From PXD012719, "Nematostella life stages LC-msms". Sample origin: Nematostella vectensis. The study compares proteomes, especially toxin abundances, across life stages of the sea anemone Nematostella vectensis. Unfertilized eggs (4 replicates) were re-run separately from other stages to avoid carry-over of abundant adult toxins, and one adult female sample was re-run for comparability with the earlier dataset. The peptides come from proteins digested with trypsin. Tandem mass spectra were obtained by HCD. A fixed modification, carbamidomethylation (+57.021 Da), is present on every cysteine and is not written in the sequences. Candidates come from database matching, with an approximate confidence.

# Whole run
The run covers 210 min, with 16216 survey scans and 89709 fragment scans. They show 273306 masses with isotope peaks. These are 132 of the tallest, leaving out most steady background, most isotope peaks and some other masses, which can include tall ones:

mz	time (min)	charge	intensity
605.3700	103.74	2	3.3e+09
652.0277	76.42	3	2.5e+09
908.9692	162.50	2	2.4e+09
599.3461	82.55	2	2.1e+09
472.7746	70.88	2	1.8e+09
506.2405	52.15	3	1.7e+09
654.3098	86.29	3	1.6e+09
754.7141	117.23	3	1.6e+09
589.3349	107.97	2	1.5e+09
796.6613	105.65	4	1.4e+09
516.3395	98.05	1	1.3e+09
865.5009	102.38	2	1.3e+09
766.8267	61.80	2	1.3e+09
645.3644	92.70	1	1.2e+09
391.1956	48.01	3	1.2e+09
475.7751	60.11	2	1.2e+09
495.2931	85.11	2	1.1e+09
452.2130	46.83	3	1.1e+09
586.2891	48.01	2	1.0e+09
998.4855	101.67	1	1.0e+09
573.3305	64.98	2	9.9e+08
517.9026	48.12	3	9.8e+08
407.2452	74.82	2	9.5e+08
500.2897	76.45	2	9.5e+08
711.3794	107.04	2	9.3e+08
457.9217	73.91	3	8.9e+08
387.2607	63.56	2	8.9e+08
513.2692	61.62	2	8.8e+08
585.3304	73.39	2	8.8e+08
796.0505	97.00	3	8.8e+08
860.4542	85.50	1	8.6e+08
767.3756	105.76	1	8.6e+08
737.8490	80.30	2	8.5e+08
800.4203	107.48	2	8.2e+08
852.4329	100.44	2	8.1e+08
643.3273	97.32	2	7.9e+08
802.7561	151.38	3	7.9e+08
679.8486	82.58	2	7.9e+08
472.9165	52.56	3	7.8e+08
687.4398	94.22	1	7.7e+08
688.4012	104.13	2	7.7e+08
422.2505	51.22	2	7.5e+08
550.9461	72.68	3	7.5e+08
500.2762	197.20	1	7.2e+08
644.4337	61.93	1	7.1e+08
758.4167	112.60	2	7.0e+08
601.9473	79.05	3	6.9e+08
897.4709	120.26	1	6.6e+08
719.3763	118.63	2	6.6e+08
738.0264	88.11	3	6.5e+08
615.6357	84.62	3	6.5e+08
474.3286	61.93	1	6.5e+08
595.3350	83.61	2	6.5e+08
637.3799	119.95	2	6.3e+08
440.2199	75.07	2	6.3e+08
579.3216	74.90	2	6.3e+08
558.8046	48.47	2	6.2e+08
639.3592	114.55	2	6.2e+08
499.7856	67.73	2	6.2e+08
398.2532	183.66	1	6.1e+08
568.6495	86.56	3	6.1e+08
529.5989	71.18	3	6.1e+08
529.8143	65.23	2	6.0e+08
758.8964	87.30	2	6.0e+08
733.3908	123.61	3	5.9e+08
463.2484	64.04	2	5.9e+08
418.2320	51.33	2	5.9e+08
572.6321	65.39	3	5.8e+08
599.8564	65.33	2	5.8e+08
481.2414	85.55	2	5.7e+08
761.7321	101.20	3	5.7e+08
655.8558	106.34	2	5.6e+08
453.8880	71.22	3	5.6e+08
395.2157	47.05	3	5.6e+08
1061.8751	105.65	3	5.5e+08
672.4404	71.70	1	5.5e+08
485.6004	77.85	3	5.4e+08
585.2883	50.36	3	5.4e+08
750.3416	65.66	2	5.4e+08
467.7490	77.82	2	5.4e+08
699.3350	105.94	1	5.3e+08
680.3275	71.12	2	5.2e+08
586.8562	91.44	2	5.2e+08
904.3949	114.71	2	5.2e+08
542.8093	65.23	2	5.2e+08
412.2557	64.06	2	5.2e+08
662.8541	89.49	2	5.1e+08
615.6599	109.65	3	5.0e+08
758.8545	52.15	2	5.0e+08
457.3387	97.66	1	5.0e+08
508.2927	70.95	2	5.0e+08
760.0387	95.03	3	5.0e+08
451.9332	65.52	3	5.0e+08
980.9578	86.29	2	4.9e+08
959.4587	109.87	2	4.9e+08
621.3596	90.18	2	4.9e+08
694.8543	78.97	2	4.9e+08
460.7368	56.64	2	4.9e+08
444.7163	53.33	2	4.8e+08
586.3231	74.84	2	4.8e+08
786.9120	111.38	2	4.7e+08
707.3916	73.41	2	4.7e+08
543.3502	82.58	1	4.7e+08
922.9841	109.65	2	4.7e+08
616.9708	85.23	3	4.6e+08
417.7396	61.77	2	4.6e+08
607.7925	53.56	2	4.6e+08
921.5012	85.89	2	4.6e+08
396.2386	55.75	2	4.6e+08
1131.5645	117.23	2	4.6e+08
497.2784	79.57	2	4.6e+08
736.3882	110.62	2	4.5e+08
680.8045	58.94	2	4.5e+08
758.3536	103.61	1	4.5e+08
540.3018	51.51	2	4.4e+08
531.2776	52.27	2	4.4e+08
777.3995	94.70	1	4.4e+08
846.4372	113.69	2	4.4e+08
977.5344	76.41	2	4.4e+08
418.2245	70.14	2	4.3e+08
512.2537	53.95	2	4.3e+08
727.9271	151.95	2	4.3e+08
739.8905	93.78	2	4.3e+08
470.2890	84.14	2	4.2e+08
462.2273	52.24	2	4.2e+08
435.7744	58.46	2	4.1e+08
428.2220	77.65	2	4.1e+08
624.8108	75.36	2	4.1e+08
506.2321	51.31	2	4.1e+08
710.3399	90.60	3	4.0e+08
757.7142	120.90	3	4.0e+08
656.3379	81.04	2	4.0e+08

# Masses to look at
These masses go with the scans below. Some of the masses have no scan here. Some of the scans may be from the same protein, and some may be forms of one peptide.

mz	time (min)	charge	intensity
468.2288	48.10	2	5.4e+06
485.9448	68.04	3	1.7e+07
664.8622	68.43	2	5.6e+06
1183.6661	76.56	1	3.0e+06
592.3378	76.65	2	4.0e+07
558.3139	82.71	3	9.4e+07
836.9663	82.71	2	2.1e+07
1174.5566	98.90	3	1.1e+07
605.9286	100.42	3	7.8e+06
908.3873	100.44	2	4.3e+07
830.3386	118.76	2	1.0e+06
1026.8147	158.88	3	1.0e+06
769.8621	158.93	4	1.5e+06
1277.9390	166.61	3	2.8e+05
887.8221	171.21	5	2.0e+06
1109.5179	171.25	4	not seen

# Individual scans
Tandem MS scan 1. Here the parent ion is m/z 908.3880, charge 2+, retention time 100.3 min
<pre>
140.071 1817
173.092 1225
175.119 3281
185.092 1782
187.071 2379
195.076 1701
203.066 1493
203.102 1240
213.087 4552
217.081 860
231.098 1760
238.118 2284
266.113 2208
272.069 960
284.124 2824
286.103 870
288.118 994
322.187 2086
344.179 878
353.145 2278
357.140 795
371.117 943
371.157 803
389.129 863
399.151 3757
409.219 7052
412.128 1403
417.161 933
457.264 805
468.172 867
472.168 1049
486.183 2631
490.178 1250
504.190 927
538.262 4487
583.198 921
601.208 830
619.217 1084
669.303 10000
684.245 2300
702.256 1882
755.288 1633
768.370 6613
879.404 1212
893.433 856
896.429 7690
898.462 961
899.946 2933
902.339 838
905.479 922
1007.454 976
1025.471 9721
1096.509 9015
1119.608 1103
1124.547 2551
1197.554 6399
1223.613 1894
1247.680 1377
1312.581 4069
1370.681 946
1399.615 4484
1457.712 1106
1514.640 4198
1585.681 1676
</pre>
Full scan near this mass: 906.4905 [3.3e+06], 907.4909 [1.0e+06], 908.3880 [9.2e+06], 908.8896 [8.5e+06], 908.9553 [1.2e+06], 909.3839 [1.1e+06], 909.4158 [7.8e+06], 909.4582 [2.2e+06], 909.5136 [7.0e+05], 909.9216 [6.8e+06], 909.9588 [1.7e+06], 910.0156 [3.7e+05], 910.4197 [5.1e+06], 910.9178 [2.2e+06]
Identified fragments:
* 175.119 = y1 +R
* 322.187 = y2 +F
* 409.219 = y3 +S
* 538.262 = y4 +E
* 669.303 = y5 +M
* 768.370 = y6 +V
* 896.429 = y7 +Q
* 1025.471 = y8 +E
* 1096.509 = y9 +A
* 1197.554 = y10 +T
* 1312.581 = y11 +D
* 1399.615 = y12 +S
* 1514.640 = y13 +D
* 1585.681 = y14 +A
* 231.098 = b2 +ET
* 417.161 = b4 +AD
* 504.190 = b5 +S
* 619.217 = b6 +D
* 879.404 = y7-NH3
* 1007.454 = y8-H2O
* 213.087 = b2-H2O
* 284.124 = b3-H2O
* 399.151 = b4-H2O
* 486.183 = b5-H2O
* 601.208 = b6-H2O
* 702.256 = b7-H2O
* 902.339 = b9-H2O
* 203.102 = a2
* 173.092 = internal TA
* 187.071 = internal AD
* 203.066 = internal DS
* 217.081 = internal DT
* 288.118 = internal TAD
* 389.129 = internal ADSD
Match: ETADSDTAEQVMESFR
Confidence: almost certain
Protein: Alpha actinin (NEMVEDRAFT_v1g206855, A7S4X0)

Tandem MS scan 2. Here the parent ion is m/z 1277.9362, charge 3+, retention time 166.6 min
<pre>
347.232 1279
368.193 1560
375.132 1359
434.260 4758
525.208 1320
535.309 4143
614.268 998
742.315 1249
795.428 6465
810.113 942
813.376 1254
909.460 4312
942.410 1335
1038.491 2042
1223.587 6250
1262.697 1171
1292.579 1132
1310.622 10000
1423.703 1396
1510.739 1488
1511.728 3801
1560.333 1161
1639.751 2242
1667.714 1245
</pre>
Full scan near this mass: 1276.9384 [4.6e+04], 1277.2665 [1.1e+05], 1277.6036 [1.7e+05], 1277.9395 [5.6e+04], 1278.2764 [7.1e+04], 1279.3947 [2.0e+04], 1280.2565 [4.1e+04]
Identified fragments:
* 347.232 = y3 +LSK
* 434.260 = y4 +S
* 535.309 = y5 +T
* 795.428 = y7 +PY
* 909.460 = y8 +N
* 1038.491 = y9 +E
* 1223.587 = y11 +GQ
* 1310.622 = y12 +S
* 1423.703 = y13 +L
* 1510.739 = y14 +S
* 1639.751 = y15 +E
* 375.132 = b3 +ENM
* 614.268 = b6 +PAA
* 742.315 = b7 +Q
* 942.410 = b9 +AE
* 525.208 = b5-H2O
* 368.193 = internal PAAQ
Match: ENMPAAQAEYNSIMDIAVQIESLSGQENPYTSLSK picked at isotope +3
Confidence: about even
Other contenders: ENMPAAQAEYN[Deamidated]SIMDIAVQIESLSGQENPYTSLSK picked at isotope +2 (less likely); ENMPAAQAEYNSIMDIAVQ[Deamidated]IESLSGQENPYTSLSK picked at isotope +2 (less likely)
Protein: Alpha actinin (NEMVEDRAFT_v1g206855, A7S4X0)

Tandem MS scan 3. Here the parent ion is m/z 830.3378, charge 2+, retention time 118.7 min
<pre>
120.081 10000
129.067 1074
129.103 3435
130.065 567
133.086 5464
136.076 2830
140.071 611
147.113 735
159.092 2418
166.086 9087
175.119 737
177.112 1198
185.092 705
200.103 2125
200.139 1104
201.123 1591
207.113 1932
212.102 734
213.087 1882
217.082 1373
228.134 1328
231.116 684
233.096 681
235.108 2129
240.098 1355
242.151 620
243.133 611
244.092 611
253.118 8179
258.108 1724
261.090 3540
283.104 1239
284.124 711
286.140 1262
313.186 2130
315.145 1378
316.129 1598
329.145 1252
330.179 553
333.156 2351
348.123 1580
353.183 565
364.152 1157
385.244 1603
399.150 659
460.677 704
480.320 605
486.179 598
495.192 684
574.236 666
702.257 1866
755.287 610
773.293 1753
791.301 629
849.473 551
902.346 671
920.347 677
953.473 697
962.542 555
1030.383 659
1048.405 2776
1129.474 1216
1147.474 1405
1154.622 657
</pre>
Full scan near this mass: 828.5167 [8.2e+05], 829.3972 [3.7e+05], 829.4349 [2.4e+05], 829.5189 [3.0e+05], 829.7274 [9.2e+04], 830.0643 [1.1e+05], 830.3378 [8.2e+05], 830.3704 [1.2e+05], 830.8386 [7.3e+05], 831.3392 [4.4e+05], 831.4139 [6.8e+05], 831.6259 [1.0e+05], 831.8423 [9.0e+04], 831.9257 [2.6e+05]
Identified fragments:
* 166.086 = y1 +F
* 253.118 = y2 +S
* 791.301 = b8
* 920.347 = b9 +E
* 1048.405 = b10 +Q
* 1147.474 = b11 +V
* 235.108 = y2-H2O
* 364.152 = y3-H2O
* 495.192 = y4-H2O
* 213.087 = b2-H2O
* 284.124 = b3-H2O
* 399.150 = b4-H2O
* 486.179 = b5-H2O
* 702.257 = b7-H2O
* 773.293 = b8-H2O
* 200.139 = internal QV-CO
* 217.082 = internal DT
* 228.134 = internal QV
* 231.116 = internal VM
* 233.096 = internal ME-CO
* 240.098 = internal EQ-H2O
* 258.108 = internal EQ
* 261.090 = internal ME
* 329.145 = internal AEQ
* 348.123 = internal MES
* 120.081 = Imm-F
Match: ETADSDTAEQVMESF
Confidence: highly likely
Protein: Alpha actinin (NEMVEDRAFT_v1g206855, A7S4X0)

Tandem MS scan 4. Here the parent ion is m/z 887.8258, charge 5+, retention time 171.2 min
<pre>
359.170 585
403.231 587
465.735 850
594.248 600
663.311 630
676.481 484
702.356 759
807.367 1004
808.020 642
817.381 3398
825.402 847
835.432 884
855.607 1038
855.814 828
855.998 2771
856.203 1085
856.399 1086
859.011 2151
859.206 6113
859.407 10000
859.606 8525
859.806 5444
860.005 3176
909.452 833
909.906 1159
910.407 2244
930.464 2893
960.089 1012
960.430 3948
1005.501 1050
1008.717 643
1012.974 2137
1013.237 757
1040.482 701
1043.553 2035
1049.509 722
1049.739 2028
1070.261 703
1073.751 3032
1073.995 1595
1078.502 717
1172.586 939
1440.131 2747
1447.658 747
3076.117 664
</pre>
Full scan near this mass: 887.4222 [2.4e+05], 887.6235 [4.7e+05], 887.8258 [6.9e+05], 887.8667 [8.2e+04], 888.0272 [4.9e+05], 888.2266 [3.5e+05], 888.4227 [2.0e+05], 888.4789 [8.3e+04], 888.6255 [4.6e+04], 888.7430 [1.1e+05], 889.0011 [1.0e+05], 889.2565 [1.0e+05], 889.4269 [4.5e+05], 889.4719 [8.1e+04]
Identified fragments:
* 702.356 = y6
* 817.381 = y7 +D
* 930.464 = y8 +L
* 465.735 = y8^2
* 1043.553 = y9 +L
* 1172.586 = y10 +E
Match: AAPFNNWLESAREDLMDMFSVHTVEEIQELLDAHEAFK picked at isotope +2
Confidence: about even
Protein: Alpha actinin (NEMVEDRAFT_v1g206855, A7S4X0), if the peptide is right

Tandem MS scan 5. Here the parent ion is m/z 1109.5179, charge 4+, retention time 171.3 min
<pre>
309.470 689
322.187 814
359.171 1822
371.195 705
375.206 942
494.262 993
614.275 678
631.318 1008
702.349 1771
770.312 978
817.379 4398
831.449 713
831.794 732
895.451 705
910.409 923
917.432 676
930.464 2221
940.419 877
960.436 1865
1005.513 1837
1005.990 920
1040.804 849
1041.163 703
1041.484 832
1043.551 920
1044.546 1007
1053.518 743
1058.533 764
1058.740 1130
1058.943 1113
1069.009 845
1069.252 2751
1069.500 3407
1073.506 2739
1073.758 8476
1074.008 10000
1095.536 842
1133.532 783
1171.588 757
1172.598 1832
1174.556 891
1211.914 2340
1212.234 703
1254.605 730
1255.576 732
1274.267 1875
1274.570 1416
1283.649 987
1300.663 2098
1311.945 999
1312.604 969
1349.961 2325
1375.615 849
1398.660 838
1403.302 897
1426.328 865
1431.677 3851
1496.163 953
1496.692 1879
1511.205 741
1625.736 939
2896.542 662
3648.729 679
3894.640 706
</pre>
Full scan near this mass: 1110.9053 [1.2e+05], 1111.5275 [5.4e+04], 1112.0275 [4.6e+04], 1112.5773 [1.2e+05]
Identified fragments:
* 494.262 = y4
* 631.318 = y5 +H
* 702.349 = y6 +A
* 817.379 = y7 +D
* 930.464 = y8 +L
* 1043.551 = y9 +L
* 1172.598 = y10 +E
* 1300.663 = y11 +Q
* 1171.588 = y20^2
* 1311.945 = y33^3
* 1349.961 = y34^3 +N
* 1073.758 = y36^4 +PF
* 359.171 = internal PFN
* 371.195 = internal EIQ
* 1044.546 = y9 M+1
* 1074.008 = y36^4 M+1
Match: AAPFNN[Deamidated]WLESAREDLMDMFSVHTVEEIQELLDAHEAFK picked at isotope +1
Confidence: about even
Other contenders: AAPFN[Deamidated]NWLESAREDLMDMFSVHTVEEIQELLDAHEAFK picked at isotope +1 (less likely); AAPFNNWLESAREDLMDMFSVHTVEEIQELLDAHEAFK picked at isotope +2 (less likely)
Protein: Alpha actinin (NEMVEDRAFT_v1g206855, A7S4X0)

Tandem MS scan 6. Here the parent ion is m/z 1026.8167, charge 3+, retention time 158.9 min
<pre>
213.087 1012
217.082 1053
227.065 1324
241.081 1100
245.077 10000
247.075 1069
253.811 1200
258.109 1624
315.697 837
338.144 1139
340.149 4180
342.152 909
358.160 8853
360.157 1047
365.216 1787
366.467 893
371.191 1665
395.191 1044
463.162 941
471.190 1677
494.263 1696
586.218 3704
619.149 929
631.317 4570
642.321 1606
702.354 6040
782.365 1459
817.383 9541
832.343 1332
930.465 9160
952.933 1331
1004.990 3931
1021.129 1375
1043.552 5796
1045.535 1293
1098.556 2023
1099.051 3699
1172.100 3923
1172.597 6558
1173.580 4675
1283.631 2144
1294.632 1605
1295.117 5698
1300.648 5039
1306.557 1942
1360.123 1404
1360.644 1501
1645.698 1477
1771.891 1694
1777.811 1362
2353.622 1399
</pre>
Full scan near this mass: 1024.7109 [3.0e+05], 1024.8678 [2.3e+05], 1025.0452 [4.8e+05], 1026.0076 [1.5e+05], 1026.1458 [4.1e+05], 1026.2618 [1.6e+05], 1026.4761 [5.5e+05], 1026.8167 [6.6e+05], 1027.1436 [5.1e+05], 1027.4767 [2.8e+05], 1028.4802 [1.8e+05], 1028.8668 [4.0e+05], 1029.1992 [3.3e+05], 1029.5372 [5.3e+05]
Identified fragments:
* 365.216 = y3 +AFK
* 494.263 = y4 +E
* 631.317 = y5 +H
* 702.354 = y6 +A
* 817.383 = y7 +D
* 930.465 = y8 +L
* 1043.552 = y9 +L
* 1172.597 = y10 +E
* 1300.648 = y11 +Q
* 1004.990 = y17^2
* 1294.632 = y22^2
* 1360.123 = y23^2 +M
* 245.077 = b2 +ED
* 358.160 = b3 +L
* 1306.557 = b11
* 832.343 = b14^2 +VEE
* 952.933 = b16^2 +IQ
* 1283.631 = y11-NH3
* 642.321 = y11-NH3^2
* 1045.535 = y18-H2O^2
* 227.065 = b2-H2O
* 340.149 = b3-H2O
* 471.190 = b4-H2O
* 586.218 = b5-H2O
* 1645.698 = b14-H2O
* 217.082 = a2
* 247.075 = internal MD
* 258.109 = internal QE
* 338.144 = internal AHE
* 360.157 = internal DLM
* 371.191 = internal EIQ
Match: EDLMDMFSVHTVEEIQELLDAHEAFK picked at isotope +2
Confidence: almost certain
Protein: Alpha actinin (NEMVEDRAFT_v1g206855, A7S4X0)

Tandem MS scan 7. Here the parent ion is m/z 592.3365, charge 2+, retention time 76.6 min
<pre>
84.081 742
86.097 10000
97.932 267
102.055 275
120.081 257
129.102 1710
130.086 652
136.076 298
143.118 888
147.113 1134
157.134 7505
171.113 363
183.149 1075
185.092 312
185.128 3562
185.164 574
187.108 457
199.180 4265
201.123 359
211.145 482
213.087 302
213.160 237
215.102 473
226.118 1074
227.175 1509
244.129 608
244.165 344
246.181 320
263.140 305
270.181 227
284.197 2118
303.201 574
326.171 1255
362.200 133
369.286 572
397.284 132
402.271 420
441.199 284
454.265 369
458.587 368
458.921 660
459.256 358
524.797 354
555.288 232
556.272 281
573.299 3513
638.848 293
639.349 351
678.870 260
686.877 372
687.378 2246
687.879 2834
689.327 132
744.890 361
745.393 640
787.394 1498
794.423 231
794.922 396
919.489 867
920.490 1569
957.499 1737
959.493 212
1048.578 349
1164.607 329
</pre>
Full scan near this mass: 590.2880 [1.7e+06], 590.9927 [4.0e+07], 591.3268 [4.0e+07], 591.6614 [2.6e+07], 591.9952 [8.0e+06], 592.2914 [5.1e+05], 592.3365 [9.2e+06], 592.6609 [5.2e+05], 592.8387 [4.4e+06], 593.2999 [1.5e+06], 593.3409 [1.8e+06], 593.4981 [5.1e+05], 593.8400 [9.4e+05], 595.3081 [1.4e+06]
Identified fragments:
* 147.113 = y1 +K
* 362.200 = y4 +GTG
* 573.299 = y6 +PN
* 787.394 = y8 +VD
* 957.499 = y10 +GI
* 227.175 = b2 +LL
* 284.197 = b3 +G
* 397.284 = b4 +I
* 129.102 = y1-H2O
* 130.086 = y1-NH3
* 187.108 = y2-NH3
* 555.288 = y6-H2O
* 556.272 = y6-NH3
* 199.180 = a2
* 369.286 = a4
* 143.118 = internal LG-CO
* 171.113 = internal LG
* 185.092 = internal DP-CO
* 185.164 = internal IV-CO
* 213.087 = internal DP
* 213.160 = internal IV
* 215.102 = internal VD
* 270.181 = internal GIV
* 84.081 = Imm-K-NH3
* 86.097 = Imm-L/I
Match: LLGIVDPNGTGK
Confidence: almost certain
Protein: Alpha actinin (NEMVEDRAFT_v1g206855, A7S4X0)

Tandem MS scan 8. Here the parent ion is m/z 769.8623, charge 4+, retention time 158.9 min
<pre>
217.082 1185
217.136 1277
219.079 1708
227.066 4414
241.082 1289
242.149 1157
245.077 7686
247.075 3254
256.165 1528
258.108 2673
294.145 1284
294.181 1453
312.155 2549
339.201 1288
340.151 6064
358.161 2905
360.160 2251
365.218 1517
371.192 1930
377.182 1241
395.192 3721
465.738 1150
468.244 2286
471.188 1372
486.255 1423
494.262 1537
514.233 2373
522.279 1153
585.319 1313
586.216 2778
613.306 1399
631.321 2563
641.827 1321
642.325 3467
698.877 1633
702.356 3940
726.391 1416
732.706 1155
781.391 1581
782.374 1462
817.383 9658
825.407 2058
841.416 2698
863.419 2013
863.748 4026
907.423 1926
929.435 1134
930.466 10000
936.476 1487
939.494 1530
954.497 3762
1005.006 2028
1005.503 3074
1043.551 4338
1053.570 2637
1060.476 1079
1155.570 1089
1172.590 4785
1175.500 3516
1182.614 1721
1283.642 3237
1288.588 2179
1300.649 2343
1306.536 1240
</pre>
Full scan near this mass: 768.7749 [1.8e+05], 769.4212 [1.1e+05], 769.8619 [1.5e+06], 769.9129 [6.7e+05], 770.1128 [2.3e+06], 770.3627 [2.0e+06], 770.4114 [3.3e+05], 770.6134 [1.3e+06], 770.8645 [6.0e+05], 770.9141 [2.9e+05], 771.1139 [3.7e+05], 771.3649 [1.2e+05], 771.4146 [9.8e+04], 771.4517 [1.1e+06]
Identified fragments:
* 294.181 = y2 +FK
* 365.218 = y3 +A
* 494.262 = y4 +E
* 631.321 = y5 +H
* 702.356 = y6 +A
* 817.383 = y7 +D
* 930.466 = y8 +L
* 465.738 = y8^2
* 1043.551 = y9 +L
* 522.279 = y9^2
* 1172.590 = y10 +E
* 1300.649 = y11 +Q
* 936.476 = y16^2
* 1005.006 = y17^2 +H
* 781.391 = y20^3 +FSV
* 863.419 = y22^3 +DM
* 245.077 = b2 +ED
* 358.161 = b3 +L
* 1306.536 = b11
* 613.306 = y5-H2O
* 1155.570 = y10-NH3
* 641.827 = y11-H2O^2
* 227.066 = b2-H2O
* 340.151 = b3-H2O
* 471.188 = b4-H2O
* 586.216 = b5-H2O
* 217.082 = a2
* 219.079 = internal MD-CO
* 242.149 = internal IQ
* 247.075 = internal MD
* 258.108 = internal QE
* 360.160 = internal DLM
* 371.192 = internal EIQ
* 863.748 = y22^3 M+1
* 1005.503 = y17^2 M+1
Match: EDLMDMFSVHTVEEIQELLDAHEAFK
Confidence: almost certain
Protein: Alpha actinin (NEMVEDRAFT_v1g206855, A7S4X0)

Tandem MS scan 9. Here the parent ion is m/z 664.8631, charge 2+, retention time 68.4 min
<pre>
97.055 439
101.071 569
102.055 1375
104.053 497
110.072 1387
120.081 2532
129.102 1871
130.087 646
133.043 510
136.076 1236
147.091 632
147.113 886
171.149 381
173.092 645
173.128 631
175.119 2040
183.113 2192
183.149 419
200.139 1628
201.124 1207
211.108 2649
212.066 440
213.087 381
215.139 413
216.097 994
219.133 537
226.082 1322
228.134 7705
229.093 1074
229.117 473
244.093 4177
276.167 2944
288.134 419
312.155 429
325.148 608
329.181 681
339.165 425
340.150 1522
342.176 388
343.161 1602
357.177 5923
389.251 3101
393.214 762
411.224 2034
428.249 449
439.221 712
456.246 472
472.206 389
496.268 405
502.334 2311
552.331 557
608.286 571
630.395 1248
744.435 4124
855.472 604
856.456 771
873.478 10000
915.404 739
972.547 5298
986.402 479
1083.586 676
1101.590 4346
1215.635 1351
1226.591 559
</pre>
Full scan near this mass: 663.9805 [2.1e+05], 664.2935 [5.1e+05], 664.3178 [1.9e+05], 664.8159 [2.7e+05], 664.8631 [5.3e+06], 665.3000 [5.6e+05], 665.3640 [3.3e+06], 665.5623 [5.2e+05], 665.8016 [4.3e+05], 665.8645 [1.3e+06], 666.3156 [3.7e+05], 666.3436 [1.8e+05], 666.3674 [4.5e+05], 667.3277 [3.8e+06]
Identified fragments:
* 175.119 = y1 +R
* 276.167 = y2 +T
* 389.251 = y3 +L
* 502.334 = y4 +I
* 630.395 = y5 +Q
* 744.435 = y6 +N
* 873.478 = y7 +E
* 972.547 = y8 +V
* 1101.590 = y9 +E
* 1215.635 = y10 +N
* 228.134 = b2 +IN
* 357.177 = b3 +E
* 456.246 = b4 +V
* 855.472 = y7-H2O
* 856.456 = y7-NH3
* 1083.586 = y9-H2O
* 211.108 = b2-NH3
* 339.165 = b3-H2O
* 340.150 = b3-NH3
* 439.221 = b4-NH3
* 200.139 = a2
* 329.181 = a3
* 428.249 = a4
* 201.124 = internal EV-CO
* 215.139 = internal LT
* 216.097 = internal NE-CO
* 226.082 = internal NE-H2O
* 229.117 = internal EV
* 244.093 = internal NE
* 325.148 = internal NEV-H2O
* 343.161 = internal NEV
* 472.206 = internal NEVE
* 101.071 = Imm-Q
* 102.055 = Imm-E
Match: INEVENQILTR
Confidence: almost certain
Protein: Alpha actinin (NEMVEDRAFT_v1g206855, A7S4X0)

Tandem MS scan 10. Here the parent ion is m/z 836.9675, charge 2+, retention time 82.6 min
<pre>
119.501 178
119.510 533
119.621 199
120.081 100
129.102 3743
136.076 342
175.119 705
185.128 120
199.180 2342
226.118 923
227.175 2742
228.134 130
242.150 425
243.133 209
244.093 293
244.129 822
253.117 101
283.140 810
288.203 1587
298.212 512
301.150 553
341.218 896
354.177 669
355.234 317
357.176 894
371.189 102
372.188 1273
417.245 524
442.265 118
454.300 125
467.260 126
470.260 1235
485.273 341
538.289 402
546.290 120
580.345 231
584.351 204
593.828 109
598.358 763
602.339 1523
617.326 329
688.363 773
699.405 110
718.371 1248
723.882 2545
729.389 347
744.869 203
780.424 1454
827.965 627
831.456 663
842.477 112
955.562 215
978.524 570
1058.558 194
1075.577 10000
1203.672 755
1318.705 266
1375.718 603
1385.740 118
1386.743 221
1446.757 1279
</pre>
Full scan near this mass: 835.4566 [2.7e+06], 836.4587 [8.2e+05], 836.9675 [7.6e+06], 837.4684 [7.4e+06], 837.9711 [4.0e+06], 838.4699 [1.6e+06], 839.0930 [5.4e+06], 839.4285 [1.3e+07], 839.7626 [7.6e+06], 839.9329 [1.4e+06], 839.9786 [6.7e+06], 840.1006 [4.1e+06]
Identified fragments:
* 175.119 = y1 +R
* 288.203 = y2 +L
* 417.245 = y3 +E
* 546.290 = y4 +E
* 617.326 = y5 +A
* 718.371 = y6 +T
* 831.456 = y7 +I
* 978.524 = y8 +F
* 1075.577 = y9 +P
* 538.289 = y9^2
* 1203.672 = y10 +K
* 602.339 = y10^2
* 1318.705 = y11 +D
* 1375.718 = y12 +G
* 688.363 = y12^2
* 1446.757 = y13 +A
* 723.882 = y13^2
* 780.424 = y14^2 +L
* 227.175 = b2 +IL
* 298.212 = b3 +A
* 355.234 = b4 +G
* 470.260 = b5 +D
* 598.358 = b6 +K
* 842.477 = b8 +PF
* 955.562 = b9 +I
* 1385.740 = b13
* 1058.558 = y9-NH3
* 593.828 = y10-NH3^2
* 580.345 = b6-H2O
* 199.180 = a2
* 442.265 = a5
* 827.965 = precursor-H2O^2
* 185.128 = internal LA
* 242.150 = internal LAG
* 243.133 = internal EL
* 244.093 = internal AGD
* 244.129 = internal DK
* 301.150 = internal GDK
* 357.176 = internal LAGD
* 372.188 = internal AGDK
* 120.081 = Imm-F
Match: ILAGDKPFITAEELR
Confidence: almost certain
Protein: Alpha actinin (NEMVEDRAFT_v1g206855, A7S4X0)

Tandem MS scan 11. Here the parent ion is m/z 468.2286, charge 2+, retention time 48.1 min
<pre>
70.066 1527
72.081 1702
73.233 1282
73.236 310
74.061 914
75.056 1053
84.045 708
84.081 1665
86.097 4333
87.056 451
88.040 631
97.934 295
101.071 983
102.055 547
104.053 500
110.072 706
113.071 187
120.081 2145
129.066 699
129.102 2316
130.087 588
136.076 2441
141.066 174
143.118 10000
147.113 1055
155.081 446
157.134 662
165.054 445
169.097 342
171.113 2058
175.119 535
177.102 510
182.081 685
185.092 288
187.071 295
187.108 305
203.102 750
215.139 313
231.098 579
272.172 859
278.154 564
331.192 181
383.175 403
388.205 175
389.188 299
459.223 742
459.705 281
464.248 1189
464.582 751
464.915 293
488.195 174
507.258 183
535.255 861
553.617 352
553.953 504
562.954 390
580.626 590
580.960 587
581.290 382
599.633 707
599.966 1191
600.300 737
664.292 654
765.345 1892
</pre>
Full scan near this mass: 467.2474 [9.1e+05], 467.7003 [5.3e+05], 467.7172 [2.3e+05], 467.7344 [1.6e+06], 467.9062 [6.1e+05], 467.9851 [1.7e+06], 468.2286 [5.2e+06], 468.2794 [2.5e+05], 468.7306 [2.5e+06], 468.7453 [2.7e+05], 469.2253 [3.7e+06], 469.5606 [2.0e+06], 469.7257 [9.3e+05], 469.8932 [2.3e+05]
Identified fragments:
* 147.113 = y1 +K
* 278.154 = y2 +M
* 535.255 = y4 +EQ
* 664.292 = y5 +E
* 765.345 = y6 +T
* 383.175 = y6^2
* 171.113 = b2 +GI
* 129.102 = y1-H2O
* 130.087 = y1-NH3
* 388.205 = y3-H2O
* 389.188 = y3-NH3
* 143.118 = a2
* 459.223 = precursor-H2O^2
* 488.195 = internal TEEQ
* 74.061 = Imm-T
* 84.045 = Imm-E-H2O
* 84.081 = Imm-K-NH3
* 86.097 = Imm-L/I
* 101.071 = Imm-Q
* 102.055 = Imm-E
* 104.053 = Imm-M
Match: GITEEQMK
Confidence: almost certain
Protein: Alpha actinin (NEMVEDRAFT_v1g206855, A7S4X0)

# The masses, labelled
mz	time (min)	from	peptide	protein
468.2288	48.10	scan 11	GITEEQMK	Alpha actinin (A7S4X0)
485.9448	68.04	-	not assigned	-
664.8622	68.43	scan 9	INEVENQILTR	Alpha actinin (A7S4X0)
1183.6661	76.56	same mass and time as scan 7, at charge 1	LLGIVDPNGTGK	Alpha actinin (A7S4X0)
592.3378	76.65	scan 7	LLGIVDPNGTGK	Alpha actinin (A7S4X0)
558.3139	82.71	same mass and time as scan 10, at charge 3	ILAGDKPFITAEELR	Alpha actinin (A7S4X0)
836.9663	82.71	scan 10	ILAGDKPFITAEELR	Alpha actinin (A7S4X0)
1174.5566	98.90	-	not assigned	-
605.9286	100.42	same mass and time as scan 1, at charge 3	ETADSDTAEQVMESFR	Alpha actinin (A7S4X0)
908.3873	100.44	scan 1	ETADSDTAEQVMESFR	Alpha actinin (A7S4X0)
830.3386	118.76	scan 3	ETADSDTAEQVMESF	Alpha actinin (A7S4X0)
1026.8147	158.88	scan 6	EDLMDMFSVHTVEEIQELLDAHEAFK picked at isotope +2	Alpha actinin (A7S4X0)
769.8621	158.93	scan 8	EDLMDMFSVHTVEEIQELLDAHEAFK	Alpha actinin (A7S4X0)
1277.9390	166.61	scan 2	ENMPAAQAEYNSIMDIAVQIESLSGQENPYTSLSK picked at isotope +3 (uncertain)	Alpha actinin (A7S4X0)
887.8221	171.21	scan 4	AAPFNNWLESAREDLMDMFSVHTVEEIQELLDAHEAFK picked at isotope +2 (uncertain)	Alpha actinin (A7S4X0), if the peptide is right
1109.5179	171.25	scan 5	AAPFNN[Deamidated]WLESAREDLMDMFSVHTVEEIQELLDAHEAFK picked at isotope +1 (uncertain)	Alpha actinin (A7S4X0)

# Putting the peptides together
- Scans 1, 2, 3, 5, 6, 7, 8, 9, 10 and 11: 9 peptides of Alpha actinin (NEMVEDRAFT_v1g206855, A7S4X0). These scans cover residues 514-586, 732-742, 746-753, 799-810 and 823-853 of its 896 residues. Scan 4 may belong here too.